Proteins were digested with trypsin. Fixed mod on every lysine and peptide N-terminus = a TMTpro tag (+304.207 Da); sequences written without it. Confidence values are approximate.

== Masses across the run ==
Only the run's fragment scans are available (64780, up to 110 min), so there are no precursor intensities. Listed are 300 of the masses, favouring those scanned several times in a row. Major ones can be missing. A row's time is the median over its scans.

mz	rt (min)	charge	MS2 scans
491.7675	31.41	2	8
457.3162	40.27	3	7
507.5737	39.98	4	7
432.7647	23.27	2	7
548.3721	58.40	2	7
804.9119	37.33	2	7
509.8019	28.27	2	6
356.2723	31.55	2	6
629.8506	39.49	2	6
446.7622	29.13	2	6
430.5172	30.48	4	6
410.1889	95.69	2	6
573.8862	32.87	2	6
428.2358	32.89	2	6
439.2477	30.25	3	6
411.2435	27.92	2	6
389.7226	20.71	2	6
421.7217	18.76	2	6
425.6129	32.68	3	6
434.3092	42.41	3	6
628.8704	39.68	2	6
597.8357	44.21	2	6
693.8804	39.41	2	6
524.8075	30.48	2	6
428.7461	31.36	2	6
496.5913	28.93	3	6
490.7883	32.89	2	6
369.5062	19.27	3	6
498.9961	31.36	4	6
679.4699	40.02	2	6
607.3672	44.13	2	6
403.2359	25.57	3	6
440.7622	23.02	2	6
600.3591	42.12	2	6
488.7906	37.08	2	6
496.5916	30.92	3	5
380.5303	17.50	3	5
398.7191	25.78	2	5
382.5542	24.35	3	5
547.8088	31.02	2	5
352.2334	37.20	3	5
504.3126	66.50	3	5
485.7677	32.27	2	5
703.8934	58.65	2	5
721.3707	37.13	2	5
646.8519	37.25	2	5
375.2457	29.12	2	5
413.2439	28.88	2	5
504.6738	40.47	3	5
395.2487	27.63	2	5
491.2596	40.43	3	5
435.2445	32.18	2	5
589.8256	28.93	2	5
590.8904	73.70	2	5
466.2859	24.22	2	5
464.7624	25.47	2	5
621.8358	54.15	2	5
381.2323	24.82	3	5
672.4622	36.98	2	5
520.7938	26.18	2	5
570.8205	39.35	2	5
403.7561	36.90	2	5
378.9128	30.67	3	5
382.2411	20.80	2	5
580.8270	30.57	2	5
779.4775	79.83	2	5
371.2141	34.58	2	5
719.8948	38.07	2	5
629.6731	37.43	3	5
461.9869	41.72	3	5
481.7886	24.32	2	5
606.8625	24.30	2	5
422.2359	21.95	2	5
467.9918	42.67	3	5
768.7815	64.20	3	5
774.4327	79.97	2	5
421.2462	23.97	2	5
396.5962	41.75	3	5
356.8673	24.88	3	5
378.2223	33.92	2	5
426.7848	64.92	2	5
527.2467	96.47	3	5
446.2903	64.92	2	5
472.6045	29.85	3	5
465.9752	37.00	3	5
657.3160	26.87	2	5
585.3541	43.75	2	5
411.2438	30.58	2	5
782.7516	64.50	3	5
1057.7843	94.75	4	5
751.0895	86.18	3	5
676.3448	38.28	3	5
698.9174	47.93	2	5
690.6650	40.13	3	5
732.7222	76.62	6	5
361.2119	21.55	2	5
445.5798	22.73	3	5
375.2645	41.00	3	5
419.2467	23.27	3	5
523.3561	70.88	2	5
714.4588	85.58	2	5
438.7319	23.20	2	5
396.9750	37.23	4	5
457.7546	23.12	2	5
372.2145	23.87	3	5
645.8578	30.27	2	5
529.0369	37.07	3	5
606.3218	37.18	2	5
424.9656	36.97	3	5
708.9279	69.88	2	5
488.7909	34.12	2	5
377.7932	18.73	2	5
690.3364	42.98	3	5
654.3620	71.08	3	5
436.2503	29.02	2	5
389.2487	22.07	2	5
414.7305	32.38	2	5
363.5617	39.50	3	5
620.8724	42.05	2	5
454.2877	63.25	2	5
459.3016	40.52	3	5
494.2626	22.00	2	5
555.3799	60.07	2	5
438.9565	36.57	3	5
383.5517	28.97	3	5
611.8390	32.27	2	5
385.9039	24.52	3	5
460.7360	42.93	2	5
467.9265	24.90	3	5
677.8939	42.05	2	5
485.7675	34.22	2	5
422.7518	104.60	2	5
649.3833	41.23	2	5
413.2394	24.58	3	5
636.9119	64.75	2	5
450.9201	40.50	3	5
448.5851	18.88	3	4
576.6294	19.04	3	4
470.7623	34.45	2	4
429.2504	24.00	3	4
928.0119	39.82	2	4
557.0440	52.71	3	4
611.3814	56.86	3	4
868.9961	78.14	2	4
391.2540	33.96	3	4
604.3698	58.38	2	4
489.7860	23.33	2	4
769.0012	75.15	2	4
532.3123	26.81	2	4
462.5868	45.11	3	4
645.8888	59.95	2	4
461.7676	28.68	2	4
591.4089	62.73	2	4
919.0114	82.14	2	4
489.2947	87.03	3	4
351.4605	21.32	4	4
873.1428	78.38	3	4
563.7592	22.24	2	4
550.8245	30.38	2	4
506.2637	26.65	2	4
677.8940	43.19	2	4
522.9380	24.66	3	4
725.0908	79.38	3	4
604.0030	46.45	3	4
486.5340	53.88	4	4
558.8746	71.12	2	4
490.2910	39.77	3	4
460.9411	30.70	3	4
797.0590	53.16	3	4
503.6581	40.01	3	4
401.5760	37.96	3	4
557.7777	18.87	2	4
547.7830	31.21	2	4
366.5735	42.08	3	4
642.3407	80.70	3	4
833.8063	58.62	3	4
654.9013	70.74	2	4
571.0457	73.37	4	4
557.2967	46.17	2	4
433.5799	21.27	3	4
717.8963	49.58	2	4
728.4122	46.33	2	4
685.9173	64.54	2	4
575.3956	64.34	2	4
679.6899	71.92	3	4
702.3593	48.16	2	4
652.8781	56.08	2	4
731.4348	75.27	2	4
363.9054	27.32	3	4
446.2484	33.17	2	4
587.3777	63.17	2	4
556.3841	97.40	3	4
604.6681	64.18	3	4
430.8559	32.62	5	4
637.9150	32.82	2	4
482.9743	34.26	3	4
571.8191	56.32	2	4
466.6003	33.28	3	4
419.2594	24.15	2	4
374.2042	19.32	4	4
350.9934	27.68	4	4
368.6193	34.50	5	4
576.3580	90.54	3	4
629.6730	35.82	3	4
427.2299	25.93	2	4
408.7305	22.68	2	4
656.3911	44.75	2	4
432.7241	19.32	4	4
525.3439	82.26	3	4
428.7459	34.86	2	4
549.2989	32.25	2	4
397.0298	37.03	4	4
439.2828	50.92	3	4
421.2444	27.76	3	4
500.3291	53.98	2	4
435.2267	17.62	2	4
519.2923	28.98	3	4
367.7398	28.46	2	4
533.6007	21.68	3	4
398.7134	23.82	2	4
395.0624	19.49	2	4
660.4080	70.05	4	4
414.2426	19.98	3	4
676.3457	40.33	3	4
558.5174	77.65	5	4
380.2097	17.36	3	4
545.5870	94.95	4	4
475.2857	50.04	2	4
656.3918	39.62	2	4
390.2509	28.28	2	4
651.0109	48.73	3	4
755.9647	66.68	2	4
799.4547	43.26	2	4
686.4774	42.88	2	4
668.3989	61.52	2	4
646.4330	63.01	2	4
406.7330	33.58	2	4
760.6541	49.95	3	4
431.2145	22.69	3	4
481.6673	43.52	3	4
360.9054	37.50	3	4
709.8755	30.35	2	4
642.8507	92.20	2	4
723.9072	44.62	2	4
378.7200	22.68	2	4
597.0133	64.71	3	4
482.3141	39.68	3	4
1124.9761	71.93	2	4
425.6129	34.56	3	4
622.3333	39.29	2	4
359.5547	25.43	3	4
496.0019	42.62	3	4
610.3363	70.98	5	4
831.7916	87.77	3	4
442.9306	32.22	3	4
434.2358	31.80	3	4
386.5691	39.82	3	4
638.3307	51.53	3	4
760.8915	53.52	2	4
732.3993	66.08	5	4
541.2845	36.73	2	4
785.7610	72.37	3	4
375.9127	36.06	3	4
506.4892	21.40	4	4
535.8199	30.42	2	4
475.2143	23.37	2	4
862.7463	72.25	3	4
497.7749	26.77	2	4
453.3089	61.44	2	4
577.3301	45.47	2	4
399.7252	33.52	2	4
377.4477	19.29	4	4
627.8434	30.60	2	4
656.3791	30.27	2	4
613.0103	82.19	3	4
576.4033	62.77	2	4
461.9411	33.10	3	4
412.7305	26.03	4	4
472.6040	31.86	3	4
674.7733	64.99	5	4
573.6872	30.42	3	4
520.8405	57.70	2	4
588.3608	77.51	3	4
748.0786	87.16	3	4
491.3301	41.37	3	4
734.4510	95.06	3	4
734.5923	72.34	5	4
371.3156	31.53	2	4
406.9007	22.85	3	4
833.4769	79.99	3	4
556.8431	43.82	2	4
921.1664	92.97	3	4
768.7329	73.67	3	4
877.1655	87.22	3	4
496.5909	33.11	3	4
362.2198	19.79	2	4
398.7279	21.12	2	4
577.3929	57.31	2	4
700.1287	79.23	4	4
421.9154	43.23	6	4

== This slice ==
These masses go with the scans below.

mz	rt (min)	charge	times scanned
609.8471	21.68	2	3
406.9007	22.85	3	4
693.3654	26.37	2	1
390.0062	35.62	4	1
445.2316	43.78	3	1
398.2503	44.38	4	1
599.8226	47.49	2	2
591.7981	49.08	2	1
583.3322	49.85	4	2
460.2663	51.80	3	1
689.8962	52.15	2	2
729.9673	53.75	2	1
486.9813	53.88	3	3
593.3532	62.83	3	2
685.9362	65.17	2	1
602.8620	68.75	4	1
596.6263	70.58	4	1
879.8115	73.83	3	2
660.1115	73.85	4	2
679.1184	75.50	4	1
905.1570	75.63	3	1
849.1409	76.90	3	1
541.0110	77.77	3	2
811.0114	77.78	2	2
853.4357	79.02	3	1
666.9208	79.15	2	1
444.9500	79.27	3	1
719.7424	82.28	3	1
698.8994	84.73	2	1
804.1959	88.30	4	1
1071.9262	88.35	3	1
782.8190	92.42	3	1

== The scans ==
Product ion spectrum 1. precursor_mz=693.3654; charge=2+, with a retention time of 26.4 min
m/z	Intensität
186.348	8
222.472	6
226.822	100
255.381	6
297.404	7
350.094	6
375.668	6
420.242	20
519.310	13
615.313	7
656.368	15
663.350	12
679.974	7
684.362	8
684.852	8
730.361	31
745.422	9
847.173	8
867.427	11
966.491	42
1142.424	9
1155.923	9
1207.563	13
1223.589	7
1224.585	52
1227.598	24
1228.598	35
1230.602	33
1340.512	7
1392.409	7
Ions assigned: 730.361 (y6); 867.427 (y7 +H); 966.491 (y8 +V); 420.242 (b1 +D); 519.310 (b2 +V); 656.368 (b3 +H); 684.362 (p-H2O^2+); 684.852 (p-NH3^2+)
Proposed peptide: DVHPTHYGR
Certainty: fairly confident, 90%

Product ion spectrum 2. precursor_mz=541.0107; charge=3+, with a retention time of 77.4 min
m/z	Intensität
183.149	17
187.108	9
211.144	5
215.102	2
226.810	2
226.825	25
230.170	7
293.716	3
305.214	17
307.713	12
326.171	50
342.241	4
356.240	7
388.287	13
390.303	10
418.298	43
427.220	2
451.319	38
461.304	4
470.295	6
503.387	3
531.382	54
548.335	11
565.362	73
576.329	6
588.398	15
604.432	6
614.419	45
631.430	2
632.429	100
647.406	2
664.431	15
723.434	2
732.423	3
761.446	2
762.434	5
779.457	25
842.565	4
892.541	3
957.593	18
Ions assigned: 451.319 (y1 +K); 565.362 (y2 +N); 664.431 (y3 +V); 779.457 (y4 +D); 892.541 (y5 +I); 418.298 (b1 +L); 531.382 (b2 +L); 632.429 (b3 +T); 842.565 (b5 +PI); 957.593 (b6 +D); 548.335 (y2-NH3); 647.406 (y3-NH3); 761.446 (y4-H2O); 762.434 (y4-NH3); 614.419 (b3-H2O); 390.303 (a1); 503.387 (a2); 604.432 (a3); 183.149 (internal PI-CO); 187.108 (internal DV-CO); 211.144 (internal PI); 215.102 (internal DV); 326.171 (internal PID); 427.220 (internal TPID); 305.214 (cleaved tag)
Proposed peptide: LLTPIDVNK
Certainty: confident, 99%

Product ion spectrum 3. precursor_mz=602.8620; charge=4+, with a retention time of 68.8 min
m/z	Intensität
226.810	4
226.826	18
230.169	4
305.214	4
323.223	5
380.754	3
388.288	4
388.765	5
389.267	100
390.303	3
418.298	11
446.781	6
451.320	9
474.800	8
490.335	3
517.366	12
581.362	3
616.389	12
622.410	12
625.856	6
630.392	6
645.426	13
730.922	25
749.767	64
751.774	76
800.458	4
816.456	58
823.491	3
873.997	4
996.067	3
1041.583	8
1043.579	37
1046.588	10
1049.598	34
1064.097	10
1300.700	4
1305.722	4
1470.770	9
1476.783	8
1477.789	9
Ions assigned: 389.267 (y4^2+); 446.781 (y5^2+ +D); 625.856 (y8^2+ +TQE); 730.922 (y10^2+ +PL); 996.067 (y14^2+); 418.298 (b1 +I); 517.366 (b2 +V); 645.426 (b3 +Q); 474.800 (b5^2+ +FR); 630.392 (b8^2+ +PLT); 816.456 (b11^2+ +QED); 380.754 (y4-NH3^2+); 800.458 (y11-NH3^2+); 873.997 (y12-NH3^2+); 390.303 (a1); 305.214 (cleaved tag)
Proposed peptide: IVQFRPLTQEDLGKR
Certainty: confident, 99%

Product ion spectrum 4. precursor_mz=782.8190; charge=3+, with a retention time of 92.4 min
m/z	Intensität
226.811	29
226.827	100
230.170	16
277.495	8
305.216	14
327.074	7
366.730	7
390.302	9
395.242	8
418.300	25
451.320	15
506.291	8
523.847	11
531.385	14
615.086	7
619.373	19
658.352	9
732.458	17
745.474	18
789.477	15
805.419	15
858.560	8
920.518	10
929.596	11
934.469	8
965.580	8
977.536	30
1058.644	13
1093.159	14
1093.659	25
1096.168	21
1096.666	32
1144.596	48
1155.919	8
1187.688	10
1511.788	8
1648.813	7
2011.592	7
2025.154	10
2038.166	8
Ions assigned: 451.320 (y1 +K); 523.847 (y3^2+ +YK); 418.300 (b1 +L); 531.385 (b2 +I); 745.474 (b4 +VD); 858.560 (b5 +L); 929.596 (b6 +A); 1058.644 (b7 +E); 1187.688 (b8 +E); 390.302 (a1); 305.216 (cleaved tag)
Proposed peptide: LIVDLAEELYKK
Certainty: confident, 99%

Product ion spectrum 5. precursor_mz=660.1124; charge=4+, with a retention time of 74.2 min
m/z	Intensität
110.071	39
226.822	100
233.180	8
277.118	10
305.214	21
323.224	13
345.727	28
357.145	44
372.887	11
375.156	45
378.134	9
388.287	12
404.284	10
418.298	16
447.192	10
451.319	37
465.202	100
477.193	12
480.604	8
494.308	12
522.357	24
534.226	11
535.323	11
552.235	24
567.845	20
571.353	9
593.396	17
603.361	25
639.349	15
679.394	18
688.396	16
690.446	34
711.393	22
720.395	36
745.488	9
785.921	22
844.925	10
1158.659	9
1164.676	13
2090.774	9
Ions assigned: 451.319 (y1 +K); 522.357 (y2 +A); 593.396 (y3 +A); 690.446 (y4 +P); 345.727 (y4^2+); 494.308 (b3^2+ +KSY); 567.845 (b4^2+ +F); 603.361 (b5^2+ +A); 720.395 (b7^2+ +M(+15.99)S); 785.921 (b8^2+ +M); 711.393 (b7-H2O^2+); 305.214 (cleaved tag)
Proposed peptide: KSYFAM(+15.99)SMFETPAAK
Certainty: fairly confident, 95%

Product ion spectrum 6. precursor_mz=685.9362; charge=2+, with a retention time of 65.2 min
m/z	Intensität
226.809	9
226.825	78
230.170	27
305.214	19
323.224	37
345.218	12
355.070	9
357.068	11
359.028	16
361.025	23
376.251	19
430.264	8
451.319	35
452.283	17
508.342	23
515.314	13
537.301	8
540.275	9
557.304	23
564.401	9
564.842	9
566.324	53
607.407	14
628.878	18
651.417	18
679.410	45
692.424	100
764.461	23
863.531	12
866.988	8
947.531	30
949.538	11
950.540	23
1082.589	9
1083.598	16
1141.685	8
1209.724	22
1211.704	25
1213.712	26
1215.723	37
Ions assigned: 451.319 (y1 +K); 508.342 (y2 +G); 607.407 (y3 +V); 376.251 (b1 +A); 764.461 (b4 +QFI); 863.531 (b5 +V); 305.214 (cleaved tag)
Proposed peptide: AQFIVGK
Certainty: tentative, 50%
Could also be: something else (tentative, 50%)

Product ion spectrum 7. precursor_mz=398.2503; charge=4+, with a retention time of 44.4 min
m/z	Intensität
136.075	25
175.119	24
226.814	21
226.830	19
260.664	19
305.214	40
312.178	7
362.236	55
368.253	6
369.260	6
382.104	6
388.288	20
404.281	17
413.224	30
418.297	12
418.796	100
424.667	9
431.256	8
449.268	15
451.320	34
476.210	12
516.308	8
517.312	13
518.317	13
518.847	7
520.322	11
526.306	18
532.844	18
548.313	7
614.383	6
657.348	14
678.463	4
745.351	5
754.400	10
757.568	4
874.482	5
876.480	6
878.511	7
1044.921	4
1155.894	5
Ions assigned: 175.119 (y1 +R); 312.178 (y2 +H); 413.224 (y3 +T); 526.306 (y4 +I); 657.348 (y5 +M); 754.400 (y6 +P); 404.281 (b1 +V); 418.796 (b2^2+ +K); 532.844 (b4^2+ +PM); 305.214 (cleaved tag)
Proposed peptide: VKPMITHR
Certainty: confident, 99%

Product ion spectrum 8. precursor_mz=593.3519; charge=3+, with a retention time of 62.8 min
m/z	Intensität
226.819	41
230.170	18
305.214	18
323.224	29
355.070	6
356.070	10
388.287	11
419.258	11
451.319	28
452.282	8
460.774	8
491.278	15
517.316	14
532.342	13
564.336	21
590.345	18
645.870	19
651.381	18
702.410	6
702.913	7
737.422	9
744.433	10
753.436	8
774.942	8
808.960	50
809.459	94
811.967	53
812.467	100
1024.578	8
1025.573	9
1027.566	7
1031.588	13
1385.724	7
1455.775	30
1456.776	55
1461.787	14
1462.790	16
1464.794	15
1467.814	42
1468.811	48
Ions assigned: 651.381 (y5); 452.282 (b1 +F); 564.336 (b4^2+ +NKE); 645.870 (b5^2+ +Y); 702.410 (b6^2+ +L); 305.214 (cleaved tag); 702.913 (b6^2+ isotope)
Proposed peptide: FNKEYLTVR
Certainty: fairly confident, 90%

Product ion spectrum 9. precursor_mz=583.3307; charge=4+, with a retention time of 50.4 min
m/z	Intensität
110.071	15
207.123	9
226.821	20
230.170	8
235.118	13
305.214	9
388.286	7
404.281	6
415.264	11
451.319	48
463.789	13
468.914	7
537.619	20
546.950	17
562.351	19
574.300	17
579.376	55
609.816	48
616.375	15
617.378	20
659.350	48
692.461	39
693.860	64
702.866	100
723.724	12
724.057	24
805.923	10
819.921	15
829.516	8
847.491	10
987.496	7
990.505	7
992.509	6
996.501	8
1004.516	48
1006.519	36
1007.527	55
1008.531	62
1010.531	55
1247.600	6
Ions assigned: 451.319 (y1 +K); 579.376 (y2 +Q); 692.461 (y3 +L); 829.516 (y4 +H); 415.264 (y4^2+); 463.789 (y5^2+ +P); 404.281 (b1 +V); 574.300 (b7^2+); 609.816 (b8^2+ +A); 659.350 (b9^2+ +V); 702.866 (b10^2+ +S); 819.921 (b12^2+ +PH); 546.950 (b12^3+); 562.351 (y2-NH3); 693.860 (b10-H2O^2+); 207.123 (internal PH-CO); 235.118 (internal PH); 110.071 (Imm-H); 305.214 (cleaved tag)
Proposed peptide: VAEREEEAVSPHLQK
Certainty: confident, 99%

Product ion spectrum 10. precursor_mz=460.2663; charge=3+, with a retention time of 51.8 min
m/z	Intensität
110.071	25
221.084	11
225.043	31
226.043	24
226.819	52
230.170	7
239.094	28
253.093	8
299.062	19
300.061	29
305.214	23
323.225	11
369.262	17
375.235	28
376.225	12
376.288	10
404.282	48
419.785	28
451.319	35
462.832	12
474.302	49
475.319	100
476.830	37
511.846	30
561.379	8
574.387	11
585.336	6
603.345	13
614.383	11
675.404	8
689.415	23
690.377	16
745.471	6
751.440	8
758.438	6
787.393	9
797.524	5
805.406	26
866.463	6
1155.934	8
Ions assigned: 375.235 (y3 +TVR); 474.302 (y4 +V); 603.345 (y5 +E); 690.377 (y6 +S); 805.406 (y7 +D); 404.282 (b1 +V); 475.319 (b2 +A); 574.387 (b3 +V); 689.415 (b4 +D); 585.336 (y5-H2O); 787.393 (y7-H2O); 758.438 (b5-H2O); 376.288 (a1); 305.214 (cleaved tag)
Proposed peptide: VAVDSEVTVR
Certainty: confident, 99%

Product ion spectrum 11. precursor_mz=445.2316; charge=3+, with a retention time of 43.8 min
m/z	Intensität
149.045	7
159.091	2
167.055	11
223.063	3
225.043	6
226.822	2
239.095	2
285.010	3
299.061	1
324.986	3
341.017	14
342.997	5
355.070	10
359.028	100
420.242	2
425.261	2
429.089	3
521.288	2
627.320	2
Ions assigned: 425.261 (y3 +HIR); 627.320 (y5 +SD); 420.242 (b1 +D); 521.288 (b2 +T); 159.091 (Imm-W)
Proposed peptide: DTWSDHIR
Certainty: fairly confident, 90%

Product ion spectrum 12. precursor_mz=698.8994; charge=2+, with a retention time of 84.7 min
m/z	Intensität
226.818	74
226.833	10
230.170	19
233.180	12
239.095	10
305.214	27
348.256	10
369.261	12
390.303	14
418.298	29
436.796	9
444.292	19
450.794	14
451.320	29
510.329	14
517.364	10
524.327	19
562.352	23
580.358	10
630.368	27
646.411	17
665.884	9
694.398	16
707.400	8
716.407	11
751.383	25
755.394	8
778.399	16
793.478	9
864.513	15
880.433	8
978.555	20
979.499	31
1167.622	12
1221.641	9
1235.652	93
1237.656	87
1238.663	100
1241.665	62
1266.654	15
Ions assigned: 751.383 (y6); 880.433 (y7 +E); 979.499 (y8 +V); 418.298 (b1 +I); 517.364 (b2 +V); 646.411 (b3 +E); 793.478 (b4 +F); 864.513 (b5 +A); 978.555 (b6 +N); 390.303 (a1); 305.214 (cleaved tag)
Proposed peptide: IVEFANMIR
Certainty: confident, 99%

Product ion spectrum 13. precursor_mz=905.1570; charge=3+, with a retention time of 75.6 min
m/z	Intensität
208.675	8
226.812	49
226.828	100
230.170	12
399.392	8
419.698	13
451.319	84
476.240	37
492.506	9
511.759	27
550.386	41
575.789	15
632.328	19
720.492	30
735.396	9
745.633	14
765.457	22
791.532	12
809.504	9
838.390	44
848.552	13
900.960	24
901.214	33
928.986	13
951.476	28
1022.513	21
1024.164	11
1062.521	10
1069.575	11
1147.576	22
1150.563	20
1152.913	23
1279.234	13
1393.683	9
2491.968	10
Ions assigned: 451.319 (y1 +K); 550.386 (y2 +V); 720.492 (y4 +GL); 791.532 (y5 +A); 848.552 (y6 +G); 838.390 (b4); 951.476 (b5 +I); 1022.513 (b6 +A); 1150.563 (b7 +Q)
Proposed peptide: M(+15.99)QEEIAQLEVTGESGAGLVK
Certainty: fairly confident, 90%

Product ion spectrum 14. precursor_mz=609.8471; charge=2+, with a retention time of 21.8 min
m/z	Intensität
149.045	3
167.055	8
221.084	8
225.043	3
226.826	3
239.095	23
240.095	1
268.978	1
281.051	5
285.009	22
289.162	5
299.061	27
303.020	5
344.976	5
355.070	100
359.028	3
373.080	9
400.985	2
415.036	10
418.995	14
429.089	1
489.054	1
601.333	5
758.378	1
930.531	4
Ions assigned: 289.162 (y2 +NR); 758.378 (y7); 930.531 (b6); 601.333 (p-NH3^2+)
Proposed peptide: RPVTGN(+0.98)NR
Certainty: tentative, 40%
Could also be: something else (tentative, 60%)

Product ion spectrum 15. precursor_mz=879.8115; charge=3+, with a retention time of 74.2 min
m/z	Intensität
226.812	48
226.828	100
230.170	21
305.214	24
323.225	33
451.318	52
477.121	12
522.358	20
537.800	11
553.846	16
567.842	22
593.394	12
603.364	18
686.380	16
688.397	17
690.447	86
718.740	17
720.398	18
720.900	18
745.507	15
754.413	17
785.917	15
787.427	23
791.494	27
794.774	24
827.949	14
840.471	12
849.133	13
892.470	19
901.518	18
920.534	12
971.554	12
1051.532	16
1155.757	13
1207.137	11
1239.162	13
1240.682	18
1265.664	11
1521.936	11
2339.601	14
The same neutral mass as scan 5, in a different charge state and at about the same time. Recurring here: that scan's b4^2+, b5^2+, b7^2+, b8^2+, y1, y2, y3 and y4.
Ions assigned: 451.318 (y1 +K); 522.358 (y2 +A); 593.394 (y3 +A); 690.447 (y4 +P); 791.494 (y5 +T); 920.534 (y6 +E); 567.842 (b4^2+); 603.364 (b5^2+ +A); 720.398 (b7^2+ +M(+15.99)S); 785.917 (b8^2+ +M); 305.214 (cleaved tag); 720.900 (b7^2+ isotope)
Proposed peptide: KSYFAM(+15.99)SMFETPAAK
Certainty: fairly confident, 90%
Could also be: KSYFAMSM(+15.99)FETPAAK (doubtful, 5%)
The peaks do not settle the modification site.

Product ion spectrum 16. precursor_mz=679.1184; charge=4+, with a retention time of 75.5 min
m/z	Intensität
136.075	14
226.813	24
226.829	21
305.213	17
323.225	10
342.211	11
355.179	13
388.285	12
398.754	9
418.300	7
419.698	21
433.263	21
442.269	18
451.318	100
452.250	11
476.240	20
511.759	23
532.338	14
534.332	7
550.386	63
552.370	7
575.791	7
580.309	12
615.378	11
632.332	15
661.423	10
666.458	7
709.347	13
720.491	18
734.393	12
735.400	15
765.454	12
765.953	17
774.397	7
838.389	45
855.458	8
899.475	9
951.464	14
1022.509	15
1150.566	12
The same neutral mass as scan 13, in a different charge state and at about the same time. The peaks in common include that scan's b4, b5, b6, b7, y1, y2 and y4.
Ions assigned: 451.318 (y1 +K); 550.386 (y2 +V); 720.491 (y4 +GL); 452.250 (b1 +M(+15.99)); 580.309 (b2 +Q); 709.347 (b3 +E); 838.389 (b4 +E); 951.464 (b5 +I); 1022.509 (b6 +A); 1150.566 (b7 +Q); 774.397 (b4-CH4SO); 305.213 (cleaved tag)
Proposed peptide: M(+15.99)QEEIAQLEVTGESGAGLVK
Certainty: confident, 99%

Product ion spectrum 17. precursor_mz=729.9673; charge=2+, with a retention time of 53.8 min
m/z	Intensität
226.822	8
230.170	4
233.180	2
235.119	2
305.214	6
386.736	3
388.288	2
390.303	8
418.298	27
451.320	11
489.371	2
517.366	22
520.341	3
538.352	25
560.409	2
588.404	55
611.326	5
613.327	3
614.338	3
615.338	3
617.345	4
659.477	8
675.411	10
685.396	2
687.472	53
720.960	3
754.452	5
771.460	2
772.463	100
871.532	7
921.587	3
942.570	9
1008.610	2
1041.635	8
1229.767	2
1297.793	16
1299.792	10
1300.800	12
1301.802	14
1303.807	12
Ions assigned: 451.320 (y1 +K); 538.352 (y2 +S); 675.411 (y3 +H); 772.463 (y4 +P); 386.736 (y4^2+); 871.532 (y5 +V); 942.570 (y6 +A); 1041.635 (y7 +V); 418.298 (b1 +L); 517.366 (b2 +V); 588.404 (b3 +A); 687.472 (b4 +V); 921.587 (b6 +PH); 1008.610 (b7 +S); 520.341 (y2-H2O); 754.452 (y4-H2O); 390.303 (a1); 489.371 (a2); 560.409 (a3); 659.477 (a4); 720.960 (p-H2O^2+); 235.119 (internal PH); 305.214 (cleaved tag)
Proposed peptide: LVAVPHSK
Certainty: confident, 99%

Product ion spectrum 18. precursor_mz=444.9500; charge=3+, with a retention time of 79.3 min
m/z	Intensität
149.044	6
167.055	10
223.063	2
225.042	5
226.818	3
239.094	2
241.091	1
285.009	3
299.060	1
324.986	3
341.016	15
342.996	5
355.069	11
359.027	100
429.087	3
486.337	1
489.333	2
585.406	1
Ions assigned: 486.337 (y4); 585.406 (y5 +V); 489.333 (b2 +LA)
Proposed peptide: LAMQVVVLR
Certainty: fairly confident, 90%

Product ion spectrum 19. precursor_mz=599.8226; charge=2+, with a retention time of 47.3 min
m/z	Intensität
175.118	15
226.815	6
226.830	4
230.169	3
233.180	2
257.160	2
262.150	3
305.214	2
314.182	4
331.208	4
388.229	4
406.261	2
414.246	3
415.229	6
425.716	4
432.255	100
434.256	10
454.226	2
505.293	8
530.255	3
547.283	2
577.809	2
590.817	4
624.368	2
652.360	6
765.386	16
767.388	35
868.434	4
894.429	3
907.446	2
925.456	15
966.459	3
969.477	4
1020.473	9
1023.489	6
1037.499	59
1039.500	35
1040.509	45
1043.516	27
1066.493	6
Ions assigned: 175.118 (y1 +R); 331.208 (y3 +GV); 432.255 (y4 +T); 547.283 (y5 +D); 765.386 (y7 +AF); 434.256 (b1 +E); 505.293 (b2 +A); 652.360 (b3 +F); 767.388 (b4 +D); 868.434 (b5 +T); 925.456 (b6 +G); 257.160 (y2-NH3); 314.182 (y3-NH3); 414.246 (y4-H2O); 415.229 (y4-NH3); 530.255 (y5-NH3); 907.446 (b6-H2O); 406.261 (a1); 624.368 (a3); 590.817 (p-H2O^2+); 305.214 (cleaved tag)
Proposed peptide: EAFDTGVR
Certainty: confident, 99%

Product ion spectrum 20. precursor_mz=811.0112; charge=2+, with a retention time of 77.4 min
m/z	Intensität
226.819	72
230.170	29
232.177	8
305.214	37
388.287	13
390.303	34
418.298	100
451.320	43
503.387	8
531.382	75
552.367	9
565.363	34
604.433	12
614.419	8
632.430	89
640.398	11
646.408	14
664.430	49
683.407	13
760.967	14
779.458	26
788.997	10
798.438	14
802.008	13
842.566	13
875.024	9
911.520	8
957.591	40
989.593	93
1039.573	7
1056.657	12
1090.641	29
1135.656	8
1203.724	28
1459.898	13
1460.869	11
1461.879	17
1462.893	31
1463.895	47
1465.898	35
Same neutral mass as scan 2, at another charge and at about the same time. The peaks in common include scan 2's b2, b3, b5, b6, y1, y2, y3 and y4.
Ions assigned: 451.320 (y1 +K); 565.363 (y2 +N); 664.430 (y3 +V); 779.458 (y4 +D); 989.593 (y6 +PI); 1090.641 (y7 +T); 1203.724 (y8 +L); 418.298 (b1 +L); 531.382 (b2 +L); 632.430 (b3 +T); 842.566 (b5 +PI); 957.591 (b6 +D); 1056.657 (b7 +V); 614.419 (b3-H2O); 390.303 (a1); 503.387 (a2); 604.433 (a3); 802.008 (p-H2O^2+); 305.214 (cleaved tag)
Proposed peptide: LLTPIDVNK
Certainty: confident, 99%

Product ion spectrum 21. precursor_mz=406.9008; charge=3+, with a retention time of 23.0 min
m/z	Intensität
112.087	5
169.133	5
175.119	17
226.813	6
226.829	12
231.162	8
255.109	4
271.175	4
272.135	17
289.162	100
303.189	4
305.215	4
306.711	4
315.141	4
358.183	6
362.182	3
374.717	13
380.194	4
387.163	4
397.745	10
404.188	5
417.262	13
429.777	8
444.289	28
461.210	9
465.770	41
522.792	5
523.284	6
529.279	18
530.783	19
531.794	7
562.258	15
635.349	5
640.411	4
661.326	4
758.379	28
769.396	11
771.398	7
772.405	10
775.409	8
Ions assigned: 175.119 (y1 +R); 289.162 (y2 +N); 404.188 (y3 +N(+0.98)); 461.210 (y4 +G); 562.258 (y5 +T); 661.326 (y6 +V); 758.379 (y7 +P); 231.162 (b1^2+ +R); 465.770 (b6^2+); 522.792 (b7^2+ +N); 272.135 (y2-NH3); 387.163 (y3-NH3); 271.175 (b2-NH3^2+); 640.411 (b3-NH3); 112.087 (Imm-R-NH3); 305.215 (cleaved tag)
Proposed peptide: RPVTGN(+0.98)NR
Certainty: confident, 99%

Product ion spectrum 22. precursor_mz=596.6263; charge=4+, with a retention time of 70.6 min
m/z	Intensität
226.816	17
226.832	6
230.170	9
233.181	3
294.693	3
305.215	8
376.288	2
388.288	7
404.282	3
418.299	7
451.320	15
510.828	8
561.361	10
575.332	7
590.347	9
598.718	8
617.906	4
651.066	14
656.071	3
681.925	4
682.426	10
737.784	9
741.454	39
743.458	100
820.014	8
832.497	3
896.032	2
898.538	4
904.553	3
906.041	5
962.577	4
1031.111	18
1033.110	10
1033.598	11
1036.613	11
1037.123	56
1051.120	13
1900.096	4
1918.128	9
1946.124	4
Ions assigned: 451.320 (y1 +K); 510.828 (y6^2+); 598.718 (y10^3+); 656.071 (y12^3+ +GD); 418.299 (b1 +L); 590.347 (b3 +GD); 561.361 (b5^2+ +KV); 617.906 (b6^2+ +L); 682.426 (b7^2+ +E); 832.497 (b10^2+ +VSN); 904.553 (y5-NH3); 305.215 (cleaved tag)
Proposed peptide: LGDKVLEVSNLRK
Certainty: confident, 99%

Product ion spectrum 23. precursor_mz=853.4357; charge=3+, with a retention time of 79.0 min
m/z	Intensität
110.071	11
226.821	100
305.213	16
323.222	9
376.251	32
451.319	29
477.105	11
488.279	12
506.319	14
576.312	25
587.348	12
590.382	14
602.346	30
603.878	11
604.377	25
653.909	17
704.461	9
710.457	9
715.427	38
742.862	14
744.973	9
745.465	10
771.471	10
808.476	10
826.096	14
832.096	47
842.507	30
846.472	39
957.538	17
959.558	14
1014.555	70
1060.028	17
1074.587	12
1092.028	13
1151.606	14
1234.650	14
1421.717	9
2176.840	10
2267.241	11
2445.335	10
Ions assigned: 488.279 (y4); 587.348 (y5 +V); 771.471 (y7 +AL); 842.507 (y8 +A); 957.538 (y9 +D); 1014.555 (y10 +G); 1151.606 (y11 +H); 576.312 (y11^2+); 742.862 (y14^2+ +GEM(+15.99)); 1092.028 (y20^2+); 376.251 (b1 +A); 602.346 (b3 +PE); 715.427 (b4 +L); 846.472 (b5 +M); 959.558 (b6 +I); 1074.587 (b7 +D); 1234.650 (y12-CH4SO); 1060.028 (y20-CH4SO^2+); 832.096 (p-CH4SO^3+); 110.071 (Imm-H); 305.213 (cleaved tag)
Proposed peptide: APELMIDGEM(+15.99)HGDAALVEAIR
Certainty: confident, 99%

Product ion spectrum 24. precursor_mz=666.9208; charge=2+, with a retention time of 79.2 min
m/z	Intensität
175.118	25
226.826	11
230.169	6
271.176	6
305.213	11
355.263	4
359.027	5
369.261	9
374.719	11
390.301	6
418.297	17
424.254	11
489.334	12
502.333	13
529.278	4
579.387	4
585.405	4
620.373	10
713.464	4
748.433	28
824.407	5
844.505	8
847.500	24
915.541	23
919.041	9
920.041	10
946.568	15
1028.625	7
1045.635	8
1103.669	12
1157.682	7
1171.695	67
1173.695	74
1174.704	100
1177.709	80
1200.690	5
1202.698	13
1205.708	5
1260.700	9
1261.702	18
Ions assigned: 175.118 (y1 +R); 585.405 (y5); 713.464 (y6 +Q); 844.505 (y7 +M); 915.541 (y8 +A); 418.297 (b1 +L); 489.334 (b2 +A); 620.373 (b3 +M); 748.433 (b4 +Q); 847.500 (b5 +V); 946.568 (b6 +V); 1045.635 (b7 +V); 271.176 (y2-NH3); 369.261 (y3-H2O); 390.301 (a1); 305.213 (cleaved tag)
Proposed peptide: LAMQVVVLR
Certainty: confident, 99%

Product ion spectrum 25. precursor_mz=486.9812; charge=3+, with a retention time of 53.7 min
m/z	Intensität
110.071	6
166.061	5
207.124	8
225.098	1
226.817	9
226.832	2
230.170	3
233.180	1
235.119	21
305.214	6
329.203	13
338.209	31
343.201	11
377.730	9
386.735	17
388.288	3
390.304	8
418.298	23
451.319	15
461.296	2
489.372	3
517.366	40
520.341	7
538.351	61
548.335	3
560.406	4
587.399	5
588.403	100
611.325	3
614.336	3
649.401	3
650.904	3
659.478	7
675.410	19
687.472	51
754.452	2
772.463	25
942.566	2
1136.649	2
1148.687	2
The same neutral mass as scan 17, in a different charge state and at about the same time. Shared peaks include scan 17's b3, b4, y1, y2, y3, y4, y4^2+ and y6.
Ions assigned: 451.319 (y1 +K); 538.351 (y2 +S); 675.410 (y3 +H); 338.209 (y3^2+); 772.463 (y4 +P); 386.735 (y4^2+); 942.566 (y6 +AV); 418.298 (b1 +L); 517.366 (b2 +V); 588.403 (b3 +A); 687.472 (b4 +V); 461.296 (b6^2+ +PH); 520.341 (y2-H2O); 329.203 (y3-H2O^2+); 754.452 (y4-H2O); 377.730 (y4-H2O^2+); 390.304 (a1); 489.372 (a2); 560.406 (a3); 659.478 (a4); 207.124 (internal PH-CO); 225.098 (internal HS); 235.119 (internal PH); 110.071 (Imm-H); 305.214 (cleaved tag)
Proposed peptide: LVAVPHSK
Certainty: confident, 99%

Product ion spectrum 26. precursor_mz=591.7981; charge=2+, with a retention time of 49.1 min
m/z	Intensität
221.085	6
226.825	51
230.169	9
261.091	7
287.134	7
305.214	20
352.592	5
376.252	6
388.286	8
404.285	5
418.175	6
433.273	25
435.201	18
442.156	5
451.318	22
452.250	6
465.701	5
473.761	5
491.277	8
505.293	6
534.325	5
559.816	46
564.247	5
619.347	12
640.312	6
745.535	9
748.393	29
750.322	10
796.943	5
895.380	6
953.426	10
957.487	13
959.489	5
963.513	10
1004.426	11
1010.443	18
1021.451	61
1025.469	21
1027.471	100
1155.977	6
Ions assigned: no ion series assigned
Proposed peptide: no reliable match

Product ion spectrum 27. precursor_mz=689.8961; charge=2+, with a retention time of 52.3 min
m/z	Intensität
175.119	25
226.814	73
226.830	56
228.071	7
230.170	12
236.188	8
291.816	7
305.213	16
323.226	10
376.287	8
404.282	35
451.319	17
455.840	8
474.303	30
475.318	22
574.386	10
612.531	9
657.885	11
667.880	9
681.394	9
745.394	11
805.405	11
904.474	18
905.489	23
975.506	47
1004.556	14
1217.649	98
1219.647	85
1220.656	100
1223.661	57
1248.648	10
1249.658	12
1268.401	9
The same neutral mass as scan 10, in a different charge state. Recurring here: scan 10's b1, b2, b3, y4 and y7.
Ions assigned: 175.119 (y1 +R); 474.303 (y4 +VTV); 805.405 (y7 +DSE); 904.474 (y8 +V); 975.506 (y9 +A); 404.282 (b1 +V); 475.318 (b2 +A); 574.386 (b3 +V); 905.489 (b6 +DSE); 1004.556 (b7 +V); 376.287 (a1); 305.213 (cleaved tag)
Proposed peptide: VAVDSEVTVR
Certainty: confident, 99%

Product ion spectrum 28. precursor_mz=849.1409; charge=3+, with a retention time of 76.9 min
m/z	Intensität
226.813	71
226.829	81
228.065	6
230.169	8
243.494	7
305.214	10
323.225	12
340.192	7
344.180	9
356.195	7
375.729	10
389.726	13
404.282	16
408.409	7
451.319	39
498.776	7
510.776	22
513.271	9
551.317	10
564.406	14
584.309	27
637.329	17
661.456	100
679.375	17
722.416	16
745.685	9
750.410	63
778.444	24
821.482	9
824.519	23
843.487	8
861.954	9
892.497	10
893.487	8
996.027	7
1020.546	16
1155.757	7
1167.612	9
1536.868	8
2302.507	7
Ions assigned: 451.319 (y1 +K); 564.406 (y2 +L); 661.456 (y3 +P); 824.519 (y4 +Y); 404.282 (b1 +V); 551.317 (b2 +M(+15.99)); 679.375 (b3 +Q); 778.444 (b4 +V); 1020.546 (b6 +NQ); 1167.612 (b7 +F); 356.195 (internal QLN); 305.214 (cleaved tag)
Proposed peptide: VM(+15.99)QVNQFAQLNQYPLK
Certainty: confident, 99%

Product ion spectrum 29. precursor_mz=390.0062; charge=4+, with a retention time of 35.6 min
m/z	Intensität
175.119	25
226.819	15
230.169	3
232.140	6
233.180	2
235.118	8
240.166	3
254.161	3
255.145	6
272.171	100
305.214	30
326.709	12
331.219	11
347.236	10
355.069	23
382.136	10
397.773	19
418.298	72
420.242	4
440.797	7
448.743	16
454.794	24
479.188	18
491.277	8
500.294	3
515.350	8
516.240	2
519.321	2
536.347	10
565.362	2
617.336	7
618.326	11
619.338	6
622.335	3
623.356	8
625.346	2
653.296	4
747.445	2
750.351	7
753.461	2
Ions assigned: no ion series assigned
Proposed peptide: not identified

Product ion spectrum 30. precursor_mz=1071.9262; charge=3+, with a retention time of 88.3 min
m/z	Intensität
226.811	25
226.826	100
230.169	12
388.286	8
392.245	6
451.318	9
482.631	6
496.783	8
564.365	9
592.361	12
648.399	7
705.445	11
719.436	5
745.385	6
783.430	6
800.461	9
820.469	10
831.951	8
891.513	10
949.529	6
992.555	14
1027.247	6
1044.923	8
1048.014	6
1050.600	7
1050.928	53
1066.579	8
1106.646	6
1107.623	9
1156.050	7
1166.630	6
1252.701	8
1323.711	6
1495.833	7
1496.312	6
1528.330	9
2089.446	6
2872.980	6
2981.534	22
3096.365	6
Ions assigned: 451.318 (y1 +K); 783.430 (y4 +AM(+15.99)N); 831.951 (y9^2+); 392.245 (b1 +S); 592.361 (b3 +SI); 705.445 (b4 +L); 820.469 (b5 +D); 891.513 (b6 +A); 992.555 (b7 +T); 1252.701 (b9 +IF); 648.399 (y3-CH4SO); 719.436 (y4-CH4SO); 564.365 (a3)
Proposed peptide: SSILDATIFLADKNDFAAM(+15.99)NK
Certainty: confident, 99%

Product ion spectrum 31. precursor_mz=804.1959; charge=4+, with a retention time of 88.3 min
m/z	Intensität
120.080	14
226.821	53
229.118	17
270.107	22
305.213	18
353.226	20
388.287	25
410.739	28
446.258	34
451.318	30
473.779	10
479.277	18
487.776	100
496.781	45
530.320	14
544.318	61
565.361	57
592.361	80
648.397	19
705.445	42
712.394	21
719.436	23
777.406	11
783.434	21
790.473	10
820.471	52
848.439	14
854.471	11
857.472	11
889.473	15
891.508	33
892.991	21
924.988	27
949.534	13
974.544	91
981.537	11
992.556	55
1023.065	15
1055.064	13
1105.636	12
The same neutral mass as scan 30, at another charge and at about the same time. The peaks in common include scan 30's b3, b4, b5, b6, b7, y1 and y4.
Ions assigned: 451.318 (y1 +K); 565.361 (y2 +N); 712.394 (y3 +M(+15.99)); 783.434 (y4 +A); 854.471 (y5 +A); 889.473 (y10^2+); 924.988 (y11^2+ +A); 981.537 (y12^2+ +L); 1055.064 (y13^2+ +F); 479.277 (b2 +SS); 592.361 (b3 +I); 705.445 (b4 +L); 820.471 (b5 +D); 891.508 (b6 +A); 992.556 (b7 +T); 1105.636 (b8 +I); 648.397 (y3-CH4SO); 719.436 (y4-CH4SO); 790.473 (y5-CH4SO); 857.472 (y10-CH4SO^2+); 892.991 (y11-CH4SO^2+); 949.534 (y12-CH4SO^2+); 1023.065 (y13-CH4SO^2+); 974.544 (b7-H2O); 229.118 (internal LD); 777.406 (internal DKND); 120.080 (Imm-F); 305.213 (cleaved tag)
Proposed peptide: SSILDATIFLADKNDFAAM(+15.99)NK
Certainty: confident, 99%

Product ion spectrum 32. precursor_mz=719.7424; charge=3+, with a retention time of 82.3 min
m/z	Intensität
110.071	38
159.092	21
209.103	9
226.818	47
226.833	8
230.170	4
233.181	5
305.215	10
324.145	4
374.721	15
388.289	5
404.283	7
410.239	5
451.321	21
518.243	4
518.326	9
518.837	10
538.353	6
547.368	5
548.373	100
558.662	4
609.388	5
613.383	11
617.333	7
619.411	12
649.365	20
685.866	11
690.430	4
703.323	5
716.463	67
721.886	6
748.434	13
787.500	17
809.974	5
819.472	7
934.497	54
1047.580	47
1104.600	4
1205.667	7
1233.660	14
Ions assigned: 451.321 (y1 +K); 548.373 (y2 +P); 619.411 (y3 +A); 716.463 (y4 +P); 787.500 (y5 +A); 404.283 (b1 +V); 518.326 (b2 +N); 649.365 (b3 +M); 748.434 (b4 +V); 819.472 (b5 +A); 934.497 (b6 +D); 1047.580 (b7 +L); 1233.660 (b8 +W); 685.866 (b9^2+ +H); 1205.667 (a8); 209.103 (internal HA); 324.145 (internal WH); 110.071 (Imm-H); 159.092 (Imm-W); 305.215 (cleaved tag)
Proposed peptide: VNMVADLWHAPAPK
Certainty: confident, 99%

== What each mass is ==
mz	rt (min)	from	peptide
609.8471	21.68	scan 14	RPVTGN(+0.98)NR (only a guess)
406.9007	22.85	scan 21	RPVTGN(+0.98)NR
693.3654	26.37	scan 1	DVHPTHYGR
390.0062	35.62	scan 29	no label
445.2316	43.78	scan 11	DTWSDHIR
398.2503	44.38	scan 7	VKPMITHR
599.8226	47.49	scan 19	EAFDTGVR
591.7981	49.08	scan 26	no label
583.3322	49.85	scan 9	VAEREEEAVSPHLQK
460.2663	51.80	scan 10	VAVDSEVTVR
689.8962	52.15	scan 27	VAVDSEVTVR
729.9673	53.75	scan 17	LVAVPHSK
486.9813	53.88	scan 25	LVAVPHSK
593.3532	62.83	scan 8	FNKEYLTVR
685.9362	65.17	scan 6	AQFIVGK (uncertain)
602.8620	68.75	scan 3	IVQFRPLTQEDLGKR
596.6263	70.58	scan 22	LGDKVLEVSNLRK
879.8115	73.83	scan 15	KSYFAM(+15.99)SMFETPAAK (site uncertain)
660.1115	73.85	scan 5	KSYFAM(+15.99)SMFETPAAK
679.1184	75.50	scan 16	M(+15.99)QEEIAQLEVTGESGAGLVK
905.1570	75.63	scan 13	M(+15.99)QEEIAQLEVTGESGAGLVK
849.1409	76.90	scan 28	VM(+15.99)QVNQFAQLNQYPLK
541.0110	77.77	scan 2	LLTPIDVNK
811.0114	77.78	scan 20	LLTPIDVNK
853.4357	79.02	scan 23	APELMIDGEM(+15.99)HGDAALVEAIR
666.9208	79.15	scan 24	LAMQVVVLR
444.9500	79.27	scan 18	LAMQVVVLR
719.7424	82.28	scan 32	VNMVADLWHAPAPK
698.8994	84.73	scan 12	IVEFANMIR
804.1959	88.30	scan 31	SSILDATIFLADKNDFAAM(+15.99)NK
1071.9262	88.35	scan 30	SSILDATIFLADKNDFAAM(+15.99)NK
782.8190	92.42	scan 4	LIVDLAEELYKK